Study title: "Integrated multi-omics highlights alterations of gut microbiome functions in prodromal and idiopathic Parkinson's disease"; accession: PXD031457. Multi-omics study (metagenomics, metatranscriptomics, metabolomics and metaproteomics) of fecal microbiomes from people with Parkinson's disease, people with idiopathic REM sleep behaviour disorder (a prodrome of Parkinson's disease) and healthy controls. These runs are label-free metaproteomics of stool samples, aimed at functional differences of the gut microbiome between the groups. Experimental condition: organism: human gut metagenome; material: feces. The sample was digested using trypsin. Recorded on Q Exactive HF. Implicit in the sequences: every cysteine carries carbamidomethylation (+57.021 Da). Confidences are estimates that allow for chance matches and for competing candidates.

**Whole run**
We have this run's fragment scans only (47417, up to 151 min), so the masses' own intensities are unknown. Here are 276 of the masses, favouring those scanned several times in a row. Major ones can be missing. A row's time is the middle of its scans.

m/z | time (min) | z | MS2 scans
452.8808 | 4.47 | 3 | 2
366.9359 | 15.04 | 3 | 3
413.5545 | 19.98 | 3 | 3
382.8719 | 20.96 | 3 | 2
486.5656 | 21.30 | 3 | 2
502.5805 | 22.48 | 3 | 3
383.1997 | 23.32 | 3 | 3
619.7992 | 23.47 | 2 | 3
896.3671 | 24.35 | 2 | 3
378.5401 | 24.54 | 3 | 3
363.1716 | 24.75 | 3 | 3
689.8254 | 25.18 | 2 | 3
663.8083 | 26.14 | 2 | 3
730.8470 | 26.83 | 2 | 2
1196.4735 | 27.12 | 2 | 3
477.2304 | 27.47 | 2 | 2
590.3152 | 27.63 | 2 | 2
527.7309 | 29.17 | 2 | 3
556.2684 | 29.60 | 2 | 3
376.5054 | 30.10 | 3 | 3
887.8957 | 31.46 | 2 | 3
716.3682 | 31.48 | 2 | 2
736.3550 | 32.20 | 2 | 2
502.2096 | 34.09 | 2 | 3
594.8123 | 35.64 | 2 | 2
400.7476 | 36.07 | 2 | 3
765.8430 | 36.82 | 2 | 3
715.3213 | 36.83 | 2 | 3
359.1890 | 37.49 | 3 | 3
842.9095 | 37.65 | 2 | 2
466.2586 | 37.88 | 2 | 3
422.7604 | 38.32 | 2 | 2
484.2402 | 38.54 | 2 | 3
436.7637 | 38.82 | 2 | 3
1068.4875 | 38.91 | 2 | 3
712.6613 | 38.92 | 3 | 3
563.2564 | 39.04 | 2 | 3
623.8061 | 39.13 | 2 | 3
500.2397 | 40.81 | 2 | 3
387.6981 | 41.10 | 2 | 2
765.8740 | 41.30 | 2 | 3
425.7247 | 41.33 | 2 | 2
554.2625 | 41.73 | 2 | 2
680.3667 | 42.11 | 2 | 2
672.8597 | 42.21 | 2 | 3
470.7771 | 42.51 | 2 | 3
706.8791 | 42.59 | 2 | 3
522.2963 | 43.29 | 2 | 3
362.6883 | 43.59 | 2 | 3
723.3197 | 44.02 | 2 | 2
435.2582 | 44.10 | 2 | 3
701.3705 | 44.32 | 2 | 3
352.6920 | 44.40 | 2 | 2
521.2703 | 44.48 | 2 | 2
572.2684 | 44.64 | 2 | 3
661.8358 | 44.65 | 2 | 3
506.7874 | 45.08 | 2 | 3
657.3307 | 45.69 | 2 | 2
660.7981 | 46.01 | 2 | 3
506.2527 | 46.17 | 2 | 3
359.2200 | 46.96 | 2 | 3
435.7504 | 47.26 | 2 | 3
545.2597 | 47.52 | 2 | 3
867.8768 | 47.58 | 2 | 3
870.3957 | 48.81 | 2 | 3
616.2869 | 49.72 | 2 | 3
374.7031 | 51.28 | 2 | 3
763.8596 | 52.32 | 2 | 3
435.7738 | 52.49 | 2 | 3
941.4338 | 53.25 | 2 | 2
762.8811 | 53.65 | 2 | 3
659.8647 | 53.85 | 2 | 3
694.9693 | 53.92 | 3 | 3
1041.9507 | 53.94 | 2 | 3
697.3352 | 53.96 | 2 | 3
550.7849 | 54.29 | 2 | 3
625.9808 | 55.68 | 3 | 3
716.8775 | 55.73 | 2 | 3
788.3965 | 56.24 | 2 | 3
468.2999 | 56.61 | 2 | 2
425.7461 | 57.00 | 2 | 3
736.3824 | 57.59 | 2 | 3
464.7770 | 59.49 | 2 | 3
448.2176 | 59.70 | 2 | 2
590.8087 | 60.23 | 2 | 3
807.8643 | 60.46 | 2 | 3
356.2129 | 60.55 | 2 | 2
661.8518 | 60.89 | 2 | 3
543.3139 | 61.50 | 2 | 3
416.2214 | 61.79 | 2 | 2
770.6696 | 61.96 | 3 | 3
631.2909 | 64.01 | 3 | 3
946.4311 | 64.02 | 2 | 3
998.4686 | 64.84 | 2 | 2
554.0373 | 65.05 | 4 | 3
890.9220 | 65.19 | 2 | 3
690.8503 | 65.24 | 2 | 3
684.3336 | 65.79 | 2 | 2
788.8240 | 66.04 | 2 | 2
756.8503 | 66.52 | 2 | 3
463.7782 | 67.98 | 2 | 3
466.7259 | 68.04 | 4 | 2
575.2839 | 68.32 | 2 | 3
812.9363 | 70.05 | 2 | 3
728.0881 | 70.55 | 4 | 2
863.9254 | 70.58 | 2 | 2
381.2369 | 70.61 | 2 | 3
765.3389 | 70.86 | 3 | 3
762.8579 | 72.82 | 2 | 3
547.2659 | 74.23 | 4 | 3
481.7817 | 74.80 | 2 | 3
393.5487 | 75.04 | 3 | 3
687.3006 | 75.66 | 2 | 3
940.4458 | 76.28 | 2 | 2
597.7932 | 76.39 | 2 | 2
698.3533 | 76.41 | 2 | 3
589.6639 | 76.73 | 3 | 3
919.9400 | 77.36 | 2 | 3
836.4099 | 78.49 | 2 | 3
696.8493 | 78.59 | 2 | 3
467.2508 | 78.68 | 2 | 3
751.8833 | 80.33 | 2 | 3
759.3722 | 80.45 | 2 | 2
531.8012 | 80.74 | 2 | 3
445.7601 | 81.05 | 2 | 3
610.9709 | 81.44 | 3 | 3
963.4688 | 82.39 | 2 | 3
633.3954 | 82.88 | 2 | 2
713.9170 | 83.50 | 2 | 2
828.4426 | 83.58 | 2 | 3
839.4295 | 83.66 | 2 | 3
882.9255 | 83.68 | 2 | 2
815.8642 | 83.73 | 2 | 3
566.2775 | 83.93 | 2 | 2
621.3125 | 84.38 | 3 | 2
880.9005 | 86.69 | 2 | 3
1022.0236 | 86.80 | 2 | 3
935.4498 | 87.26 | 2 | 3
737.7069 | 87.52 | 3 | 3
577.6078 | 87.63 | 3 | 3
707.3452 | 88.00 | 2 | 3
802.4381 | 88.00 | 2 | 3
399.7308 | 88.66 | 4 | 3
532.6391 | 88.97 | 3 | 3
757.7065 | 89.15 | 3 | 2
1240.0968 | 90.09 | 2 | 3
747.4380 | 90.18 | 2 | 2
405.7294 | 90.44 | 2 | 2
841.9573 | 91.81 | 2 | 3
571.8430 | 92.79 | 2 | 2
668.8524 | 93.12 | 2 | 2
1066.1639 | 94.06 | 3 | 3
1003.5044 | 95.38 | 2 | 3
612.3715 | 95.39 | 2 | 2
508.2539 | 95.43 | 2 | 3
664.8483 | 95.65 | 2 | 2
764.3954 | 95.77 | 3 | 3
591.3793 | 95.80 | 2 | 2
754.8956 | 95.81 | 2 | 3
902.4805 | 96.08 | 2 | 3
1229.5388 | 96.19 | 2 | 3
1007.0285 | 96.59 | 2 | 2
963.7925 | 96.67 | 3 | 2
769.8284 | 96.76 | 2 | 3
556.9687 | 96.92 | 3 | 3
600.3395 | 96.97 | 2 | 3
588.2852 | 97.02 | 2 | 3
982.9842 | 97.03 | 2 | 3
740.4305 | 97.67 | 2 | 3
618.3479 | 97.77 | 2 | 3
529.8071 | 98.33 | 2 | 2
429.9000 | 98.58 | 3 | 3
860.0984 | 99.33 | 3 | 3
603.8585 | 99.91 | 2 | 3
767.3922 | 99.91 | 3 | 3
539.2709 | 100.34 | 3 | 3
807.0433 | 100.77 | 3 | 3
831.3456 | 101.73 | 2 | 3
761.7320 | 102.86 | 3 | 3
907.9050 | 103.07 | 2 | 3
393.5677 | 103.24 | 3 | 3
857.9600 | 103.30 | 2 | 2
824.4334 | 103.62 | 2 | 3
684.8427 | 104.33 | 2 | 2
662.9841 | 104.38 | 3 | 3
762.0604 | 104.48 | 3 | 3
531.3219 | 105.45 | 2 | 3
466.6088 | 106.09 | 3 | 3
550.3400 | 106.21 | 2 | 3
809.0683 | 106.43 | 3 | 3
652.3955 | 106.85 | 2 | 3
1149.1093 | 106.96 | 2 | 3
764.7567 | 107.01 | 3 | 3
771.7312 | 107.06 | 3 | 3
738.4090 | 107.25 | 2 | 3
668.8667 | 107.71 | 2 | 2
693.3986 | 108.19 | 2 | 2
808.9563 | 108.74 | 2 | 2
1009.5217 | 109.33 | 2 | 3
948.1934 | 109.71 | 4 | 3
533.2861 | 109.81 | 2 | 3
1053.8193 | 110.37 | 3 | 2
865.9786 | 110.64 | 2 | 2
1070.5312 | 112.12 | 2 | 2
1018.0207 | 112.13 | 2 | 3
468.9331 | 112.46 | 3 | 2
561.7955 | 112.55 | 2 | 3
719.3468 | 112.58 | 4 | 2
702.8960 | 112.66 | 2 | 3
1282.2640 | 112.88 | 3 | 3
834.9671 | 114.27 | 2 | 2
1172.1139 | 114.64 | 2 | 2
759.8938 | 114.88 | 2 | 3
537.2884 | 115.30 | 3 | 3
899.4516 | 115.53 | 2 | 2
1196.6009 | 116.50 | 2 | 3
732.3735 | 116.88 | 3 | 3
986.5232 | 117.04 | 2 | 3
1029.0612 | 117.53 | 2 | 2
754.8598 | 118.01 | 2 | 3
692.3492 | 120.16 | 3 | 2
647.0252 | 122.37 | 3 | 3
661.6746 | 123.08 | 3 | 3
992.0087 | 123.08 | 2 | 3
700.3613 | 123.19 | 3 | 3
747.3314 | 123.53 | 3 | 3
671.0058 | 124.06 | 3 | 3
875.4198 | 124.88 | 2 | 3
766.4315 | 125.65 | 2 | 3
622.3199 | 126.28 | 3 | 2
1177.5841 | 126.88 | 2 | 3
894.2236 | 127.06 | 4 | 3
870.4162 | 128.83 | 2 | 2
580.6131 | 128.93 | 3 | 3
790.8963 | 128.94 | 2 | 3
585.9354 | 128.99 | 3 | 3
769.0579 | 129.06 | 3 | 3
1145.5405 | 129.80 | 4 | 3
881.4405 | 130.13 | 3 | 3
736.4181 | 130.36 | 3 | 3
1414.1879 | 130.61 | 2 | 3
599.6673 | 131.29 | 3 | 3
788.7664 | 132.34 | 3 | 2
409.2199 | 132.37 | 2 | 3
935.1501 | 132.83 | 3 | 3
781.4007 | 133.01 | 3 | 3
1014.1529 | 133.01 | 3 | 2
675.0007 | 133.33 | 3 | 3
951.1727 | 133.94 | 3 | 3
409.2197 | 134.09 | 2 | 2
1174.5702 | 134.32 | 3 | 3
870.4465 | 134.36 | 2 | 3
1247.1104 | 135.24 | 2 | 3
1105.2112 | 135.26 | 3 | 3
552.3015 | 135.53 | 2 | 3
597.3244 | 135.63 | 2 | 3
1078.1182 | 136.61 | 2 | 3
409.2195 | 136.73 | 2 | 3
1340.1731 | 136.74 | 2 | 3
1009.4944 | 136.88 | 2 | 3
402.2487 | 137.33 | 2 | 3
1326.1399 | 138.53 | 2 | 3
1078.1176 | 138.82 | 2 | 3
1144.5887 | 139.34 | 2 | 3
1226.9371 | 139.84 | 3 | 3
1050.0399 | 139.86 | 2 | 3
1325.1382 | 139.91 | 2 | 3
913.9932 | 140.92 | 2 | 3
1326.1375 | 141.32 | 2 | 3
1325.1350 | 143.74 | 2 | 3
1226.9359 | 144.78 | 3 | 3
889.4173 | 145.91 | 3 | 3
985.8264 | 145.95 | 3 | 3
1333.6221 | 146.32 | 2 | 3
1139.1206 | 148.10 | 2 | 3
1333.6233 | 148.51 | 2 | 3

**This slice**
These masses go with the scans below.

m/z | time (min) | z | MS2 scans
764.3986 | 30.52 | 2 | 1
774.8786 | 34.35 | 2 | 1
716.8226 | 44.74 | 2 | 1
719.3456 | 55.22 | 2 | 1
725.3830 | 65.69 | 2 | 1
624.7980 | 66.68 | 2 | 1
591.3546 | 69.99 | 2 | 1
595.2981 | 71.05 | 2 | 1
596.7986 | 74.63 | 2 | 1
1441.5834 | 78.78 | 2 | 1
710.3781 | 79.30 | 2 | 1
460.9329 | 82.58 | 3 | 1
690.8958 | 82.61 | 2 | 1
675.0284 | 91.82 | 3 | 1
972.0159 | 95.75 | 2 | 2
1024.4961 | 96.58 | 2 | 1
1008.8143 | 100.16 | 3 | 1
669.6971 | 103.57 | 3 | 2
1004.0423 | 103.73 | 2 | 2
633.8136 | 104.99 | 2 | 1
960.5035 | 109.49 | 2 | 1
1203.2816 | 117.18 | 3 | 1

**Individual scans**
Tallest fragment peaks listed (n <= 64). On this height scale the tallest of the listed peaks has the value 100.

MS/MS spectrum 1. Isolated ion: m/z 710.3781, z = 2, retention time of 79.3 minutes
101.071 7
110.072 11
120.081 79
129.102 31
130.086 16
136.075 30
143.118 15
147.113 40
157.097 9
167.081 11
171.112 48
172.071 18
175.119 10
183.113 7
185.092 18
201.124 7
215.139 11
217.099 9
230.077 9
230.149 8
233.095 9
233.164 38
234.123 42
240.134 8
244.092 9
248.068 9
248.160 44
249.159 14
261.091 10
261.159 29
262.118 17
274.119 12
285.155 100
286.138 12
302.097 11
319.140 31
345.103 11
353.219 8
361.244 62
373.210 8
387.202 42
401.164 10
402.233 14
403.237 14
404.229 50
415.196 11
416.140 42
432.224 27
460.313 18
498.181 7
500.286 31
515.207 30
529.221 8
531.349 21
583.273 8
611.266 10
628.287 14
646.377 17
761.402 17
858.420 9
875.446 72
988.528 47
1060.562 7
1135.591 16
Call: LGNFINDDAVLTK (99%)
Peak annotations: 120.081 = immonium F, 129.102 = y1-H2O, 130.086 = y1-NH3, 143.118 = a2, 147.113 = y1, 171.112 = b2, 172.071 = internal GN, 215.139 = internal LT, 230.077 = internal ND, 230.149 = y2-H2O, 233.164 = internal FI-CO, 234.123 = internal NF-CO, 248.160 = y2, 261.159 = internal FI, 262.118 = internal NF, 285.155 = b3, 286.138 = internal DAV, 302.097 = internal DDA, 319.140 = internal GNF, 345.103 = internal NDD, 361.244 = y3, 401.164 = internal DDAV, 404.229 = a4, 415.196 = b4-NH3, 416.140 = internal NDDA, 432.224 = b4, 460.313 = y4, 531.349 = y5, 646.377 = y6, 761.402 = y7, 858.420 = y8-NH3, 875.446 = y8, 988.528 = y9, 1135.591 = y10

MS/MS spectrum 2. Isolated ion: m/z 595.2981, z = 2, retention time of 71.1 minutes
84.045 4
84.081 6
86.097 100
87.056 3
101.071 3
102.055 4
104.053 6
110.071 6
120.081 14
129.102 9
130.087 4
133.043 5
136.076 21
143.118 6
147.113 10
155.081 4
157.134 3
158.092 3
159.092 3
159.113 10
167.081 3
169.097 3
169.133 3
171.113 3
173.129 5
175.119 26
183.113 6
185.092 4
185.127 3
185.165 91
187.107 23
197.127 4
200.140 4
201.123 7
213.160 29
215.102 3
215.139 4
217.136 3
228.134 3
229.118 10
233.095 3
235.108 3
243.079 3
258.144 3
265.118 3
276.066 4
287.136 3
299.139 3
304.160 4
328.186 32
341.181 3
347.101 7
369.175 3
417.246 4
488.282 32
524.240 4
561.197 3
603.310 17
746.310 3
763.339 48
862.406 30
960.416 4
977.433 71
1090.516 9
Call: VLDVCDALER (99%)
Peak annotations: 84.045 = immonium E-H2O, 86.097 = immonium L/I, 102.055 = immonium E, 133.043 = immonium C(cam), 157.134 = internal AL-CO, 158.092 = y1-NH3, 175.119 = y1, 185.127 = internal AL, 185.165 = a2, 187.107 = internal DV-CO, 201.123 = internal LD-CO, 213.160 = b2, 215.102 = internal DV, 229.118 = internal LD, 276.066 = internal CD, 287.136 = y2-NH3, 304.160 = y2, 328.186 = b3, 347.101 = internal CDA, 417.246 = y3, 488.282 = y4, 603.310 = y5, 746.310 = y6-NH3, 763.339 = y6, 862.406 = y7, 960.416 = y8-NH3, 977.433 = y8, 1090.516 = y9

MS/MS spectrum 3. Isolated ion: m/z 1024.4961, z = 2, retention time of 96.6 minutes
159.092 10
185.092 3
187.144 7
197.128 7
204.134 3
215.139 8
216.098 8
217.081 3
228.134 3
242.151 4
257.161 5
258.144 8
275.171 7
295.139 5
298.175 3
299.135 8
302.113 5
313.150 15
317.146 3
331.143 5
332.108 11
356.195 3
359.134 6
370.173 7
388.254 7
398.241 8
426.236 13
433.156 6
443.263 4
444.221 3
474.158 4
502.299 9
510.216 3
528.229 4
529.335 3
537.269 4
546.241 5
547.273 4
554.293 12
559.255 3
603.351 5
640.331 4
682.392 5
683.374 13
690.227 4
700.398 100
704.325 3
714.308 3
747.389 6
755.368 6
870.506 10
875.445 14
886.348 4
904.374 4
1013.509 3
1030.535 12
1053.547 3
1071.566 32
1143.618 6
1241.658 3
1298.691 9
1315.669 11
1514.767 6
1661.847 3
Call: LTTDDWGDICGIPTNLQK at M+1 (99%)
Peak annotations: 159.092 = immonium W, 187.144 = a2, 197.128 = b2-H2O, 215.139 = b2, 216.098 = internal TN, 217.081 = internal TD, 228.134 = internal NL, 242.151 = internal LQ, 257.161 = y2-H2O, 258.144 = y2-NH3, 275.171 = y2, 295.139 = internal PTN-H2O, 298.175 = b3-H2O, 302.113 = internal DW, 313.150 = internal PTN, 331.143 = internal ICG, 332.108 = internal TDD, 356.195 = internal NLQ, 359.134 = internal DWG, 388.254 = y3, 426.236 = internal IPTN, 433.156 = internal TTDD, 502.299 = y4, 528.229 = b5-H2O, 546.241 = b5, 554.293 = internal PTNLQ, 603.351 = y5, 682.392 = y6-H2O, 683.374 = y6-NH3, 700.398 = y6, 714.308 = b6-H2O, 870.506 = y8, 904.374 = b8, 1013.509 = y9-NH3, 1030.535 = y9, 1143.618 = y10, 1315.669 = y12

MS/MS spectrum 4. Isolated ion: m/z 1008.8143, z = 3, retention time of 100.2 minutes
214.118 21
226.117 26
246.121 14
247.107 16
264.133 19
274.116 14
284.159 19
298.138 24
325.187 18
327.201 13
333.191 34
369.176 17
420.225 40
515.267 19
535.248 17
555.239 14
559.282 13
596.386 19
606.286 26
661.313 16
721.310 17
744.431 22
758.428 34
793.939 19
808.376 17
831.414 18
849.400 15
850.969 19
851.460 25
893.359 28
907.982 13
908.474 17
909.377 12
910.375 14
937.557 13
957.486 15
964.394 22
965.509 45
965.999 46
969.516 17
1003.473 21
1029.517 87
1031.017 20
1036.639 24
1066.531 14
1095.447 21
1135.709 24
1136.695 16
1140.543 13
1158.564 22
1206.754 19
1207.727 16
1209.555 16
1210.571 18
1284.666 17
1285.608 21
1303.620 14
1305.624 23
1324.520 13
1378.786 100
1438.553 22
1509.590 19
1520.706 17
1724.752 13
Call: NVILRPLMVVAGDHANNDMAGDDADSWK (99%)
Peak annotations: 214.118 = b2, 246.121 = internal SW-CO, 274.116 = internal SW, 327.201 = b3, 333.191 = y2, 420.225 = y3, 535.248 = y4, 596.386 = b5, 606.286 = y5, 721.310 = y6, 758.428 = b14++, 793.939 = b15++, 850.969 = b16++, 893.359 = y8, 907.982 = b17++, 937.557 = b8, 964.394 = y9, 965.509 = b18++, 1031.017 = b19++, 1036.639 = b9, 1066.531 = b20++, 1095.447 = y10, 1135.709 = b10, 1206.754 = b11, 1324.520 = y12, 1378.786 = b13, 1438.553 = y13, 1509.590 = y14

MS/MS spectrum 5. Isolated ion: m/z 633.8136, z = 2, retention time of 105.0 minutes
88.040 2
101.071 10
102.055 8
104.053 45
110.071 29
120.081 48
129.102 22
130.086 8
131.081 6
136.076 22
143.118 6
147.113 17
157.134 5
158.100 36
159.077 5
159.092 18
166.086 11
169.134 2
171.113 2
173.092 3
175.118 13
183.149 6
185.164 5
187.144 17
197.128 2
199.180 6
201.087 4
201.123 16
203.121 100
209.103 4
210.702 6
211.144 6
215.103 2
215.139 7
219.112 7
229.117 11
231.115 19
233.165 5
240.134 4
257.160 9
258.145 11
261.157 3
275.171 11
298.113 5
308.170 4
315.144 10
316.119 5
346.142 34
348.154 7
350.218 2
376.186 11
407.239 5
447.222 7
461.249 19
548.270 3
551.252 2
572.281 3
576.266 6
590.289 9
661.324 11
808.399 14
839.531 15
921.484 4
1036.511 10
Call: MVDLFAEWQK (99%)
Peak annotations: 88.040 = immonium D, 101.071 = immonium Q, 102.055 = immonium E, 104.053 = immonium M, 120.081 = immonium F, 129.102 = y1-H2O, 130.086 = y1-NH3, 147.113 = y1, 159.092 = immonium W, 173.092 = internal AE-CO, 201.087 = internal AE, 201.123 = internal DL-CO, 203.121 = a2, 215.103 = internal VD, 219.112 = internal FA, 229.117 = internal DL, 231.115 = b2, 233.165 = internal LF-CO, 257.160 = y2-H2O, 258.145 = y2-NH3, 261.157 = internal LF, 275.171 = y2, 315.144 = internal WQ, 346.142 = b3, 348.154 = internal FAE, 376.186 = internal DLF, 447.222 = internal DLFA, 461.249 = y3, 572.281 = y4-H2O, 590.289 = y4, 661.324 = y5, 808.399 = y6, 921.484 = y7, 1036.511 = y8

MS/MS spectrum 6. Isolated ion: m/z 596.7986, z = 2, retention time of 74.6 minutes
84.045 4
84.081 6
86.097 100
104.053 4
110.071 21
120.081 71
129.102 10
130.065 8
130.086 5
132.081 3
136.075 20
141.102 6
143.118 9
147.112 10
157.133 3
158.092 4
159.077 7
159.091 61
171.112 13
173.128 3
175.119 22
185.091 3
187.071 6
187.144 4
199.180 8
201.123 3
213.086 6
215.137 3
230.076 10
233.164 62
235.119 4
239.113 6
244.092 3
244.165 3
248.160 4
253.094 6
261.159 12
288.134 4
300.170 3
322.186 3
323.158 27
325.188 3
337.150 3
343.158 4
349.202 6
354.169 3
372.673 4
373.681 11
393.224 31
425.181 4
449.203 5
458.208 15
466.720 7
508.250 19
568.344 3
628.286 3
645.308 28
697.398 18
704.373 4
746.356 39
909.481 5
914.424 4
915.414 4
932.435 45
Call: FIWTHDAFR (99%)
Peak annotations: 86.097 = immonium L/I, 110.071 = immonium H, 120.081 = immonium F, 158.092 = y1-NH3, 159.077 = internal DA-CO, 159.091 = immonium W, 175.119 = y1, 187.071 = internal DA, 233.164 = a2, 239.113 = internal TH, 253.094 = internal HD, 261.159 = b2, 288.134 = internal WT, 300.170 = internal IW, 322.186 = y2, 323.158 = y5++, 373.681 = y6++, 393.224 = y3, 458.208 = y7-NH3++, 466.720 = y7++, 508.250 = y4, 628.286 = y5-NH3, 645.308 = y5, 746.356 = y6, 914.424 = y7-H2O, 915.414 = y7-NH3, 932.435 = y7

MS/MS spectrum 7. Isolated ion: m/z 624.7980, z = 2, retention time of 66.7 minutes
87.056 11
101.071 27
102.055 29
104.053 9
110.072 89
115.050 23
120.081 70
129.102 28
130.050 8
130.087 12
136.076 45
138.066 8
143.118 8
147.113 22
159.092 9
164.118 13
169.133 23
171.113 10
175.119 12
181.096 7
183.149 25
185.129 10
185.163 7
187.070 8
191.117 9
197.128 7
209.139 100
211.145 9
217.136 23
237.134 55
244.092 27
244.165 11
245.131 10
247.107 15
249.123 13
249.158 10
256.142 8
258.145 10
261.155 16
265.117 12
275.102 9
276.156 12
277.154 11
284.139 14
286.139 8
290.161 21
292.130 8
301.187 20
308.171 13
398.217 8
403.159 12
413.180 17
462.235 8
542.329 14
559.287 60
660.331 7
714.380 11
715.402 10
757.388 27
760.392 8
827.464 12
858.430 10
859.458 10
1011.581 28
Call: GGEFTPTPWEK (99%)
Peak annotations: 87.056 = a2, 102.055 = immonium E, 115.050 = b2, 120.081 = immonium F, 129.102 = y1-H2O, 130.087 = y1-NH3, 147.113 = y1, 159.092 = immonium W, 244.092 = b3, 258.145 = y2-H2O, 276.156 = y2, 413.180 = internal PWE, 462.235 = y3, 559.287 = y4, 660.331 = y5, 757.388 = y6, 858.430 = y7

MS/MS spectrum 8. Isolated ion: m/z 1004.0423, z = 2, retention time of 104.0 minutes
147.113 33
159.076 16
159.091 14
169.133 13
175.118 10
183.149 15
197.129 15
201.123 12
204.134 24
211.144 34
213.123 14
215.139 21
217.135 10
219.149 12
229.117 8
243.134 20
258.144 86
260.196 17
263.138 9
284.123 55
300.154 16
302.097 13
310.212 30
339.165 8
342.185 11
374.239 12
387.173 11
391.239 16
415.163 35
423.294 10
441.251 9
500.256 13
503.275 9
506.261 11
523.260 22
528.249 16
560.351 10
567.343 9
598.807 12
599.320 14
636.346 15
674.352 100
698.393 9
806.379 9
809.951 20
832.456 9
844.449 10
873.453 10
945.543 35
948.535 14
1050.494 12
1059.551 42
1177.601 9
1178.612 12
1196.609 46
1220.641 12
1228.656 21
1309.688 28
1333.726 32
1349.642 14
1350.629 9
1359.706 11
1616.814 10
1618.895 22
Call: TGVMPLVLHGGTGIPADMIK (99%)
Peak annotations: 147.113 = y1, 159.076 = b2, 183.149 = internal PL-CO, 211.144 = internal PL, 258.144 = b3, 260.196 = y2, 284.123 = internal PAD, 310.212 = internal PLV, 342.185 = internal MPL, 391.239 = y3, 415.163 = internal PADM, 423.294 = internal PLVL, 441.251 = internal VMPL, 503.275 = b10++, 506.261 = y4, 528.249 = internal PADMI, 560.351 = internal PLVLH, 598.807 = y12++, 599.320 = b6, 674.352 = y6, 698.393 = b7, 809.951 = y16++, 948.535 = b9, 1059.551 = y11, 1196.609 = y12, 1220.641 = b13, 1309.688 = y13, 1333.726 = b14, 1618.895 = y16

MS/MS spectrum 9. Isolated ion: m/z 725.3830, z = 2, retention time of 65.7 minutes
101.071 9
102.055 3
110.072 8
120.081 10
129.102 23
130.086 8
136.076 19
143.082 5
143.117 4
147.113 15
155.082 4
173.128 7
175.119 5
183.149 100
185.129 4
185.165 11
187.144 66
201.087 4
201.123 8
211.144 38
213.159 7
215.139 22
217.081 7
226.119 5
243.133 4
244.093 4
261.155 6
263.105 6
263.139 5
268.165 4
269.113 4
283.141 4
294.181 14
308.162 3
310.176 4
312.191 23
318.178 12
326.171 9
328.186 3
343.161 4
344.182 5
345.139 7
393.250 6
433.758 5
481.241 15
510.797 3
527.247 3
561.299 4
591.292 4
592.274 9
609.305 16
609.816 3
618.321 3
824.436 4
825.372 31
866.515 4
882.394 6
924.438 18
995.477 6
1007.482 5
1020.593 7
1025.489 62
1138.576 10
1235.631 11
Call: TLPITVTDQYGNK (99%)
Peak annotations: 101.071 = immonium Q, 129.102 = y1-H2O, 130.086 = y1-NH3, 136.076 = immonium Y, 147.113 = y1, 173.128 = internal TV-CO, 183.149 = internal LP-CO, 187.144 = a2, 201.123 = internal TV, 211.144 = internal LP, 215.139 = b2, 217.081 = internal TD, 244.093 = internal DQ, 261.155 = y2, 294.181 = b3-H2O, 312.191 = b3, 318.178 = y3, 345.139 = internal TDQ, 481.241 = y4, 592.274 = y5-NH3, 609.305 = y5, 618.321 = y11++, 825.372 = y7, 924.438 = y8, 1007.482 = y9-H2O, 1025.489 = y9, 1138.576 = y10, 1235.631 = y11

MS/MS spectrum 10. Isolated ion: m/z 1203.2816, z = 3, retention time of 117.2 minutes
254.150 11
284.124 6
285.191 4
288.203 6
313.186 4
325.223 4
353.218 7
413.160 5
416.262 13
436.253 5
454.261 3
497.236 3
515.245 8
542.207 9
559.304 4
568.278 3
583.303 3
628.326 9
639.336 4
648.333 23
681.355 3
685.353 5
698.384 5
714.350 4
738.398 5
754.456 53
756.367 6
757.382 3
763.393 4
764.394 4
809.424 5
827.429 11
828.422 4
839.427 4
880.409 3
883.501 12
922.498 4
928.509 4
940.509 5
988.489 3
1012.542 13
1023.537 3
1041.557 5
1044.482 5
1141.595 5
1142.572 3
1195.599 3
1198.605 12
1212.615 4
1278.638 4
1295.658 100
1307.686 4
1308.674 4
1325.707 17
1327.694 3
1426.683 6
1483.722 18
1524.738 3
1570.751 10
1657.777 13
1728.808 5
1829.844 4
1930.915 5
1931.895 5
Call: AAGISDIGAALTGNLPGVVTTASSGMPGEEEPQIQIR (99%)
Peak annotations: 254.150 = internal PGV, 284.124 = internal PGE, 285.191 = a4, 288.203 = y2, 313.186 = b4, 353.218 = internal PGVV, 416.262 = y3, 497.236 = b6-H2O, 515.245 = b6, 542.207 = internal PGEEE, 628.326 = b7, 648.333 = y11++, 685.353 = b8, 754.456 = y6, 827.429 = b10, 883.501 = y7, 922.498 = b11-H2O, 940.509 = b11, 1012.542 = y8, 1023.537 = b12-H2O, 1041.557 = b12, 1141.595 = y9, 1195.599 = b14-NH3, 1198.605 = y10, 1212.615 = b14, 1278.638 = y11-NH3, 1295.658 = y11, 1307.686 = b15-H2O, 1308.674 = b15-NH3, 1325.707 = b15, 1426.683 = y12, 1483.722 = y13, 1570.751 = y14, 1657.777 = y15, 1728.808 = y16, 1930.915 = y18

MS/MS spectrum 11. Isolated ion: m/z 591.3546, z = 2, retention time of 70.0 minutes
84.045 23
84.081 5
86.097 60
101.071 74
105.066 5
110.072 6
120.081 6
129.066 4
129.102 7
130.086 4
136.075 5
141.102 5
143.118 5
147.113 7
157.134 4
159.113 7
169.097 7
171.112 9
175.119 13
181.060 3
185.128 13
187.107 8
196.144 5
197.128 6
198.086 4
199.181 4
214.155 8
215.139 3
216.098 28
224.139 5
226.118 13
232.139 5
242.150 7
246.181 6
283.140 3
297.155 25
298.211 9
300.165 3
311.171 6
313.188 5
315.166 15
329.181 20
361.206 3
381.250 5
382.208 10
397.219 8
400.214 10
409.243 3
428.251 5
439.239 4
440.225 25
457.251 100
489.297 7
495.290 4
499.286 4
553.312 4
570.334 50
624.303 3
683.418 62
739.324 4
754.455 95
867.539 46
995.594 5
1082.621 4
Call: VSQLALLPQGR (99%)
Peak annotations: 84.045 = immonium Q-NH3, 86.097 = immonium L/I, 101.071 = immonium Q, 157.134 = internal LA-CO, 159.113 = a2, 169.097 = b2-H2O, 175.119 = y1, 185.128 = internal LA, 187.107 = b2, 198.086 = internal SQ-H2O, 214.155 = internal QL-CO, 216.098 = internal SQ, 226.118 = internal PQ, 232.139 = y2, 242.150 = internal QL, 283.140 = internal PQG, 297.155 = b3-H2O, 298.211 = internal LAL, 311.171 = internal SQL-H2O, 313.188 = internal QLA, 315.166 = b3, 329.181 = internal SQL, 428.251 = b4, 439.239 = y4-H2O, 440.225 = y4-NH3, 457.251 = y4, 499.286 = b5, 553.312 = y5-NH3, 570.334 = y5, 683.418 = y6, 754.455 = y7, 867.539 = y8, 995.594 = y9, 1082.621 = y10

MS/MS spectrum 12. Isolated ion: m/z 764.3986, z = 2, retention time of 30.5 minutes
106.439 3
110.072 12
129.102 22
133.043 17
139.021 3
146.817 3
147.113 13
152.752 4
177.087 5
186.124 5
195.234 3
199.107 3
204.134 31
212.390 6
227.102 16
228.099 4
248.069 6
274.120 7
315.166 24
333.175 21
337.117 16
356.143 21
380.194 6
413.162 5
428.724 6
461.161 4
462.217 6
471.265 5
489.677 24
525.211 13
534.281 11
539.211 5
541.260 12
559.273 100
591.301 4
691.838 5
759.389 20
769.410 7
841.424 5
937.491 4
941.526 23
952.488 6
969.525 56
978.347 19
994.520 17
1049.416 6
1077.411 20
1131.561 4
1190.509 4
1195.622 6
Call: KGPNHGPAPIPEEGK (99%)
Peak annotations: 110.072 = immonium H, 129.102 = y1-H2O, 147.113 = y1, 186.124 = b2, 199.107 = internal PE-CO, 204.134 = y2, 227.102 = internal PE, 315.166 = y3-H2O, 333.175 = y3, 356.143 = internal PEE, 380.194 = b8++, 428.724 = b9++, 462.217 = y4, 534.281 = b5, 541.260 = y5-H2O, 559.273 = y5, 591.301 = b6, 691.838 = y14-NH3++, 759.389 = b8, 769.410 = y7, 937.491 = y9, 941.526 = a10, 952.488 = b10-NH3, 969.525 = b10, 994.520 = y10, 1131.561 = y11, 1195.622 = b12

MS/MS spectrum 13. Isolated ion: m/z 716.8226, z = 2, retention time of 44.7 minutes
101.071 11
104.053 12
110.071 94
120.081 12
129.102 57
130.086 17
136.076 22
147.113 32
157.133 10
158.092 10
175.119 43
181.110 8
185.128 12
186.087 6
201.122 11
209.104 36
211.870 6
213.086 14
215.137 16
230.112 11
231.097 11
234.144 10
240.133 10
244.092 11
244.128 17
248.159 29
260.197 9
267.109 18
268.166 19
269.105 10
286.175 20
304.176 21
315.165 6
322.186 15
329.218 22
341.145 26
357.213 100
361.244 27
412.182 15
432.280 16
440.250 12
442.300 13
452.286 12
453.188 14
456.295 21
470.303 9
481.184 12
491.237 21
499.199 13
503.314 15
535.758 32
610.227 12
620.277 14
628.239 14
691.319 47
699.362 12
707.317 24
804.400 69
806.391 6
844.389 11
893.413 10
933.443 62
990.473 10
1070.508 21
Call: ETMHEIAECGVR at M+1 (99%)
Peak annotations: 104.053 = immonium M, 110.071 = immonium H, 158.092 = y1-NH3, 175.119 = y1, 213.086 = b2-H2O, 231.097 = b2, 481.184 = b4-H2O, 491.237 = y4, 499.199 = b4, 535.758 = y9++, 610.227 = b5-H2O, 620.277 = y5, 628.239 = b5, 691.319 = y6, 707.317 = precursor-H2O++, 804.400 = y7, 933.443 = y8, 1070.508 = y9

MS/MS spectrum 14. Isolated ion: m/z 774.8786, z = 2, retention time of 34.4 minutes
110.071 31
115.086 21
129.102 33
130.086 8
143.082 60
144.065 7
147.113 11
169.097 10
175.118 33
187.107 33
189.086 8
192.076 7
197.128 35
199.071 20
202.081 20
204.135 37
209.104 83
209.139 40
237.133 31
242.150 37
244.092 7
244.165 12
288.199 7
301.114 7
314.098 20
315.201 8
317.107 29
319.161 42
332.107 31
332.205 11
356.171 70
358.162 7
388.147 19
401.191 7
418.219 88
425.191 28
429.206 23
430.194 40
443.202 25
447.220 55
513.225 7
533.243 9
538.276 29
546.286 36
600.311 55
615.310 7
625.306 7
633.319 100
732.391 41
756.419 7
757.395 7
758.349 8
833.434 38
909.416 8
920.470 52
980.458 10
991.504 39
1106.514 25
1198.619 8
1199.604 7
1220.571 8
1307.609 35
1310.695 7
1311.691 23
Call: AAVSNDASTVSVQDGK (99%)
Peak annotations: 115.086 = a2, 129.102 = y1-H2O, 130.086 = y1-NH3, 143.082 = b2, 147.113 = y1, 187.107 = y2-NH3, 189.086 = internal ST, 202.081 = internal SN, 204.135 = y2, 242.150 = b3, 244.092 = internal QD, 301.114 = internal NDA, 317.107 = internal SND, 319.161 = y3, 388.147 = internal SNDA, 429.206 = y4-H2O, 430.194 = y4-NH3, 447.220 = y4, 546.286 = y5, 615.310 = y6-H2O, 633.319 = y6, 732.391 = y7, 833.434 = y8, 920.470 = y9, 991.504 = y10, 1220.571 = y12, 1307.609 = y13

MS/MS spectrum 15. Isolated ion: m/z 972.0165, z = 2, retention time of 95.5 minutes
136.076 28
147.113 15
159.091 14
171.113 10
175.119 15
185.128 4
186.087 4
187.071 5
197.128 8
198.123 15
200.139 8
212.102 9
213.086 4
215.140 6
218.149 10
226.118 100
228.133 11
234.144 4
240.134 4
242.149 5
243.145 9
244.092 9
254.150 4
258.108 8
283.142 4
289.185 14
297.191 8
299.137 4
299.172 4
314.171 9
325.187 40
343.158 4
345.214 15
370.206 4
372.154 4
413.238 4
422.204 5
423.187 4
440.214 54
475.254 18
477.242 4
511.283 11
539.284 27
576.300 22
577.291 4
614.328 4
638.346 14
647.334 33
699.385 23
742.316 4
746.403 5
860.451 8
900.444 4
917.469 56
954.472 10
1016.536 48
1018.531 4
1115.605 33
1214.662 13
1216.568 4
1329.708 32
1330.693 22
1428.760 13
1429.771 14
Call: AAFPQVDVVVGNVATGEAAK (99%)
Peak annotations: 147.113 = y1, 200.139 = y2-H2O, 218.149 = y2, 258.108 = internal GEA, 289.185 = y3, 314.171 = internal VDV, 325.187 = internal PQV, 370.206 = internal VVGN, 413.238 = internal VDVV, 440.214 = internal PQVD, 475.254 = y5, 539.284 = internal PQVDV, 576.300 = y6, 614.328 = b6, 638.346 = internal PQVDVV, 647.334 = y7, 746.403 = y8, 860.451 = y9, 900.444 = y10-NH3, 917.469 = y10, 1016.536 = y11, 1115.605 = y12, 1214.662 = y13, 1329.708 = y14, 1428.760 = y15, 1429.771 = y15 13C

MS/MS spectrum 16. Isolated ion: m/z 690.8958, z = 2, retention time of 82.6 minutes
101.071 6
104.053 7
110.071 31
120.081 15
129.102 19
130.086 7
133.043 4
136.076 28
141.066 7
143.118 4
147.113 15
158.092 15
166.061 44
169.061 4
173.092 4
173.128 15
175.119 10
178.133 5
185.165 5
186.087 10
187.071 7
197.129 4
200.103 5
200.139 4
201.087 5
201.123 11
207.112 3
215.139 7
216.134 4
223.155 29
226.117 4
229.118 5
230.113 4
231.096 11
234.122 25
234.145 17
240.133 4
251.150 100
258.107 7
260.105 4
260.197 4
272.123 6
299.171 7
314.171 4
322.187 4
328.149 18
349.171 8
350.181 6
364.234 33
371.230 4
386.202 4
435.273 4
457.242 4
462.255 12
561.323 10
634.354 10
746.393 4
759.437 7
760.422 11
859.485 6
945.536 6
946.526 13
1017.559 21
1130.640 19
Call: IHLASVAQVLDSK (99%)
Peak annotations: 101.071 = immonium Q, 110.071 = immonium H, 129.102 = y1-H2O, 130.086 = y1-NH3, 147.113 = y1, 200.103 = internal AQ, 201.123 = internal LD-CO, 216.134 = y2-H2O, 223.155 = a2, 229.118 = internal LD, 234.145 = y2, 251.150 = b2, 299.171 = internal VAQ, 322.187 = internal HLA, 349.171 = y3, 364.234 = b3, 371.230 = internal LASV, 386.202 = internal SVAQ, 435.273 = b4, 462.255 = y4, 561.323 = y5, 634.354 = y12++, 760.422 = y7, 859.485 = y8, 946.526 = y9, 1017.559 = y10, 1130.640 = y11

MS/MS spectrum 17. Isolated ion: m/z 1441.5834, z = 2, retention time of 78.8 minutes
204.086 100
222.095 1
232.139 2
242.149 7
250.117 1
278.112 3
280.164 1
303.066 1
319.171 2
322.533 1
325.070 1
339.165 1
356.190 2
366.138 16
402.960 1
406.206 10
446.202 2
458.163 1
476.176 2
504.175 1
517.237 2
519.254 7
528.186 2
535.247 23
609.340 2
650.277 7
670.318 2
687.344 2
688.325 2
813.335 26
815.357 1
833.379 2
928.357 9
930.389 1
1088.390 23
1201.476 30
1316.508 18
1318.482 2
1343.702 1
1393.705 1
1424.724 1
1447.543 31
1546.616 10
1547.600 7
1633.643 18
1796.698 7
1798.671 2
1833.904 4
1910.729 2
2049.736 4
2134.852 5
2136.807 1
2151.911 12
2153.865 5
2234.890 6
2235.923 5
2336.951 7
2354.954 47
Call: IQN[Glycan:HexNAc2Hex2]YSVMDICDYDESSGR (90%)
Peak annotations: 204.086 = oxonium HexNAc, 232.139 = y2, 242.149 = b2, 250.117 = internal NY-CO, 278.112 = internal NY, 319.171 = y3, 339.165 = b3-NH3, 356.190 = b3, 366.138 = oxonium HexHexNAc, 406.206 = y4, 504.175 = internal DICD, 517.237 = y5-H2O, 519.254 = b4, 528.186 = oxonium Hex2HexNAc, 535.247 = y5, 650.277 = y6, 687.344 = b6-H2O, 688.325 = b6-NH3, 813.335 = y7, 928.357 = y8, 1088.390 = y9, 1201.476 = y10, 1316.508 = y11, 1447.543 = y12, 1546.616 = y13, 1633.643 = y14, 1796.698 = y15, 1910.729 = y16, 2151.911 = Y0, 2354.954 = Y1

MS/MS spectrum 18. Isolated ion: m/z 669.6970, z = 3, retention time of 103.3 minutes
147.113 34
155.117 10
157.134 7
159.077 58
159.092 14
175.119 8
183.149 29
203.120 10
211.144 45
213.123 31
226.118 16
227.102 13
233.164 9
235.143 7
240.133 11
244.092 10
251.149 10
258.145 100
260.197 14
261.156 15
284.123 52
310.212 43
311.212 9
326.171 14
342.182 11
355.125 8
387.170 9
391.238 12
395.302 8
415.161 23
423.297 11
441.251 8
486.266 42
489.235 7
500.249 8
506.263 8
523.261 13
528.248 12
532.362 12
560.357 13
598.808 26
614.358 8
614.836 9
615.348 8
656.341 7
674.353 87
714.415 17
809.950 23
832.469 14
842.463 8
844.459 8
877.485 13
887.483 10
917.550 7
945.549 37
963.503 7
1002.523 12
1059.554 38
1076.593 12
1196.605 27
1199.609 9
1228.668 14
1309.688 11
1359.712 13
Same neutral mass as scan 8, at another charge. Shared peaks include scan 8's y3, y4, y6, y11, y12, y12++, y13 and y16++.
Call: TGVMPLVLHGGTGIPADMIK (99%)
Peak annotations: 147.113 = y1, 159.077 = b2, 183.149 = internal PL-CO, 211.144 = internal PL, 240.133 = b3-H2O, 251.149 = internal LH, 258.145 = b3, 260.197 = y2, 284.123 = internal PAD, 310.212 = internal PLV, 342.182 = internal MPL, 391.238 = y3, 415.161 = internal PADM, 423.297 = internal PLVL, 441.251 = internal VMPL, 489.235 = y4-NH3, 506.263 = y4, 528.248 = internal PADMI, 560.357 = internal PLVLH, 598.808 = y12++, 656.341 = y6-H2O, 674.353 = y6, 809.950 = y16++, 844.459 = y8, 1002.523 = y10, 1059.554 = y11, 1196.605 = y12, 1309.688 = y13

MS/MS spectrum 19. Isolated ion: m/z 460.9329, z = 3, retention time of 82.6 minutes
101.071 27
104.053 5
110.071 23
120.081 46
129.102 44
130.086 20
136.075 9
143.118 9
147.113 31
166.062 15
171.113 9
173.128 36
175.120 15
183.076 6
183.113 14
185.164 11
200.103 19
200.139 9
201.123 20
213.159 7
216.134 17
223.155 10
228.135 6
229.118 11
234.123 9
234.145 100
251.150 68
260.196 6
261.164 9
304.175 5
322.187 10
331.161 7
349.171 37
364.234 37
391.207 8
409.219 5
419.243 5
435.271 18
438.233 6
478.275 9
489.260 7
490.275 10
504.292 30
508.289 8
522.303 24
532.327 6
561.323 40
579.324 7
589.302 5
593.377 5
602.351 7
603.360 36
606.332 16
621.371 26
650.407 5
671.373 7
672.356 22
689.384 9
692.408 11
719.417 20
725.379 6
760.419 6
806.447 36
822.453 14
The same neutral mass as scan 16, at another charge and at about the same time. Shared peaks include that scan's b2, b3, b4, y1, y2, y3, y5 and y7.
Call: IHLASVAQVLDSK (99%)
Peak annotations: 101.071 = immonium Q, 110.071 = immonium H, 129.102 = y1-H2O, 130.086 = y1-NH3, 143.118 = internal VA-CO, 147.113 = y1, 171.113 = internal VA, 185.164 = internal VL-CO, 200.103 = internal AQ, 200.139 = internal QV-CO, 201.123 = internal LD-CO, 213.159 = internal VL, 216.134 = y2-H2O, 223.155 = a2, 228.135 = internal QV, 229.118 = internal LD, 234.145 = y2, 251.150 = b2, 322.187 = internal HLA, 331.161 = y3-H2O, 349.171 = y3, 364.234 = b3, 409.219 = internal HLAS, 435.271 = b4, 504.292 = b5-H2O, 522.303 = b5, 561.323 = y5, 593.377 = a6, 603.360 = b6-H2O, 621.371 = b6, 671.373 = y6-H2O, 672.356 = y6-NH3, 689.384 = y6, 692.408 = b7, 760.419 = y7

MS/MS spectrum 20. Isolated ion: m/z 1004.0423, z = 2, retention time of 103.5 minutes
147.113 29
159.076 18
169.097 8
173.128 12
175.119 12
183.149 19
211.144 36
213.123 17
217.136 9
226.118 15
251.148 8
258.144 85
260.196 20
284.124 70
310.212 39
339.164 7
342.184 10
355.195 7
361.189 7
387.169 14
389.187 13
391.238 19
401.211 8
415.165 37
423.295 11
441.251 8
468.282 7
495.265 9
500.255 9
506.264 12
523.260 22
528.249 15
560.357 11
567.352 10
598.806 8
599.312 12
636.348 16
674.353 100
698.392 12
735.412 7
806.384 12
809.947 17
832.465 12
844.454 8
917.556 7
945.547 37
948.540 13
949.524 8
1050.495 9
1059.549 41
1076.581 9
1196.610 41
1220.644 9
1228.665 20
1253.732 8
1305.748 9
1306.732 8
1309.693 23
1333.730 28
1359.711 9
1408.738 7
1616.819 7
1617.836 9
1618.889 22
The same precursor as scan 8. Recurring here: scan 8's y4, y6, y11, y12, y12++, y13, y16 and y16++.
Call: TGVMPLVLHGGTGIPADMIK (99%)
Peak annotations: 147.113 = y1, 159.076 = b2, 169.097 = internal PA, 183.149 = internal PL-CO, 211.144 = internal PL, 251.148 = internal LH, 258.144 = b3, 260.196 = y2, 284.124 = internal PAD, 310.212 = internal PLV, 342.184 = internal MPL, 361.189 = a4, 389.187 = b4, 391.238 = y3, 415.165 = internal PADM, 423.295 = internal PLVL, 441.251 = internal VMPL, 506.264 = y4, 528.249 = internal PADMI, 560.357 = internal PLVLH, 598.806 = y12++, 599.312 = b6, 674.353 = y6, 698.392 = b7, 809.947 = y16++, 844.454 = y8, 948.540 = b9, 1059.549 = y11, 1196.610 = y12, 1220.644 = b13, 1309.693 = y13, 1333.730 = b14, 1408.738 = y14, 1616.819 = b17, 1617.836 = b17 13C, 1618.889 = y16

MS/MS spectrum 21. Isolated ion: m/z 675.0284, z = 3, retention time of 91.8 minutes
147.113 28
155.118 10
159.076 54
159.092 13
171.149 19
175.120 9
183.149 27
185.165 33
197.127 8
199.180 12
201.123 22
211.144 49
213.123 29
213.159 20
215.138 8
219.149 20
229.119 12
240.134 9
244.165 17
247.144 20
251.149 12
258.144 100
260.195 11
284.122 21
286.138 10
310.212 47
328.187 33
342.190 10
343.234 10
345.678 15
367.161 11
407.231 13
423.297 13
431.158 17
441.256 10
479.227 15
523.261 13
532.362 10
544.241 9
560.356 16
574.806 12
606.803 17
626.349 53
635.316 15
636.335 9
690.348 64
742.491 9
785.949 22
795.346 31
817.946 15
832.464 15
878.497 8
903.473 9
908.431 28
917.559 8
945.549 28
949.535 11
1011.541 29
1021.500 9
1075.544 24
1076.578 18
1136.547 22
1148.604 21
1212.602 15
Compared with scan 8, the neutral mass is about 15.99 Da heavier. Recurring here: that scan's b2, b3, y1 and y2. Moved by the same mass, divided by the ion's charge: scan 8's y3 to 407.231, y6 to 690.348, y11 to 1075.544, y12 to 1212.602, y12++ to 606.803.
Call: TGVMPLVLHGGTGIPADM[Oxidation]IK (90%)
Peak annotations: 147.113 = y1, 159.076 = b2, 240.134 = b3-H2O, 258.144 = b3, 260.195 = y2, 284.122 = internal PAD, 310.212 = internal PLV, 343.234 = y3-CH4SO, 345.678 = y6++, 407.231 = y3, 423.297 = internal PLVL, 431.158 = internal PADM[Oxidation], 441.256 = internal VMPL, 544.241 = internal PADM[Oxidation]I, 560.356 = internal PLVLH, 574.806 = y12-CH4SO++, 606.803 = y12++, 626.349 = y6-CH4SO, 690.348 = y6, 785.949 = y16-CH4SO++, 817.946 = y16++, 1011.541 = y11-CH4SO, 1075.544 = y11, 1148.604 = y12-CH4SO, 1212.602 = y12

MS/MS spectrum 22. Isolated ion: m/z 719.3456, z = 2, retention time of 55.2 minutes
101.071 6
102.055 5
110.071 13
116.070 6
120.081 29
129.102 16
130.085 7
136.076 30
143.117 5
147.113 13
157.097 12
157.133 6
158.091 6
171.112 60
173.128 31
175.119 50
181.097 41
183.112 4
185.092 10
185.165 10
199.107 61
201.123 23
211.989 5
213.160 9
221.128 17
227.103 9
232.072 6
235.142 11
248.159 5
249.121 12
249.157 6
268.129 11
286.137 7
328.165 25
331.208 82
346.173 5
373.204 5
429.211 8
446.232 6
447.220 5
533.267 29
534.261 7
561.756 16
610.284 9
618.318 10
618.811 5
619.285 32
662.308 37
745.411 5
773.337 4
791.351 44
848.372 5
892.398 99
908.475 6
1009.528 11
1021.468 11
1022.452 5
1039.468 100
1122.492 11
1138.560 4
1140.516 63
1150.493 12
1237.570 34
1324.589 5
Call: ISPTFTEESDGVR (99%)
Peak annotations: 102.055 = immonium E, 120.081 = immonium F, 129.102 = internal GV-CO, 157.097 = internal GV, 158.091 = y1-NH3, 171.112 = internal PT-CO, 173.128 = a2, 175.119 = y1, 181.097 = internal PT-H2O, 183.112 = b2-H2O, 185.092 = internal SP, 199.107 = internal PT, 201.123 = b2, 221.128 = internal TF-CO, 249.121 = internal TF, 268.129 = internal SPT-H2O, 286.137 = internal SPT, 328.165 = internal PTF-H2O, 331.208 = y3, 346.173 = internal PTF, 429.211 = y4-NH3, 446.232 = y4, 447.220 = internal PTFT, 533.267 = y5, 561.756 = y10-H2O++, 610.284 = y11-H2O++, 619.285 = y11++, 662.308 = y6, 773.337 = y7-H2O, 791.351 = y7, 892.398 = y8, 1039.468 = y9, 1140.516 = y10, 1237.570 = y11, 1324.589 = y12

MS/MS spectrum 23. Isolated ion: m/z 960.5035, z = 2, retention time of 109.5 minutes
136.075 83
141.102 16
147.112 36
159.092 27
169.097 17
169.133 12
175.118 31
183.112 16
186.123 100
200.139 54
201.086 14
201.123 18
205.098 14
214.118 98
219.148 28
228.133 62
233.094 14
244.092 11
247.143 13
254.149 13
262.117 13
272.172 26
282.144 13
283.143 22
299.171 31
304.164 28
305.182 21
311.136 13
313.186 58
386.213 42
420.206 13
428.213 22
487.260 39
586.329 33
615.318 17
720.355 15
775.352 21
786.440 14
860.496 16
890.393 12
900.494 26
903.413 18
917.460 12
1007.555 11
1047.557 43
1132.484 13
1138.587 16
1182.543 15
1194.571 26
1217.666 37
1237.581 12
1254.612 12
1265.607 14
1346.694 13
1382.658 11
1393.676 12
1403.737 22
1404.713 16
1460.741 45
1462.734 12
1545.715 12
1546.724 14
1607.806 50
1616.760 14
Call: NVVFGGEGLFNTVVTGPGR (99%)
Peak annotations: 175.118 = y1, 183.112 = internal TV-H2O, 186.123 = a2, 201.123 = internal TV, 205.098 = internal FG, 214.118 = b2, 219.148 = internal VF-CO, 244.092 = internal GGE, 247.143 = internal VF, 262.117 = internal FN, 304.164 = internal VFG, 313.186 = b3, 386.213 = y4, 487.260 = y5, 586.329 = y6, 786.440 = y8, 900.494 = y9, 1047.557 = y10, 1217.666 = y12, 1346.694 = y13, 1403.737 = y14, 1460.741 = y15, 1607.806 = y16

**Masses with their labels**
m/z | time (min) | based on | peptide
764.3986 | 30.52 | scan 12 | KGPNHGPAPIPEEGK
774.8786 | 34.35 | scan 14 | AAVSNDASTVSVQDGK
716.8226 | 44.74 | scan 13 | ETMHEIAECGVR at M+1
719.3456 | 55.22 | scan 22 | ISPTFTEESDGVR
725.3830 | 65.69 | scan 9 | TLPITVTDQYGNK
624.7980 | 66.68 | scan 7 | GGEFTPTPWEK
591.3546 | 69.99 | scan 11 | VSQLALLPQGR
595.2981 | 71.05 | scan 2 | VLDVCDALER
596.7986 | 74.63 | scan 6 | FIWTHDAFR
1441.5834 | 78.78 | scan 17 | IQN[Glycan:HexNAc2Hex2]YSVMDICDYDESSGR
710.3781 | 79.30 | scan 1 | LGNFINDDAVLTK
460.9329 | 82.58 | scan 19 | IHLASVAQVLDSK
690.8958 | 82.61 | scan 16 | IHLASVAQVLDSK
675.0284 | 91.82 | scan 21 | TGVMPLVLHGGTGIPADM[Oxidation]IK
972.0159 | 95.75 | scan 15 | AAFPQVDVVVGNVATGEAAK
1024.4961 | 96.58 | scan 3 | LTTDDWGDICGIPTNLQK at M+1
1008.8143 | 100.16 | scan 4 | NVILRPLMVVAGDHANNDMAGDDADSWK
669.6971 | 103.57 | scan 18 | TGVMPLVLHGGTGIPADMIK
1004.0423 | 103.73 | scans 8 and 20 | TGVMPLVLHGGTGIPADMIK
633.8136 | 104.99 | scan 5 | MVDLFAEWQK
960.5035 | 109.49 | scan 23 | NVVFGGEGLFNTVVTGPGR
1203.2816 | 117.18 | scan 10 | AAGISDIGAALTGNLPGVVTTASSGMPGEEEPQIQIR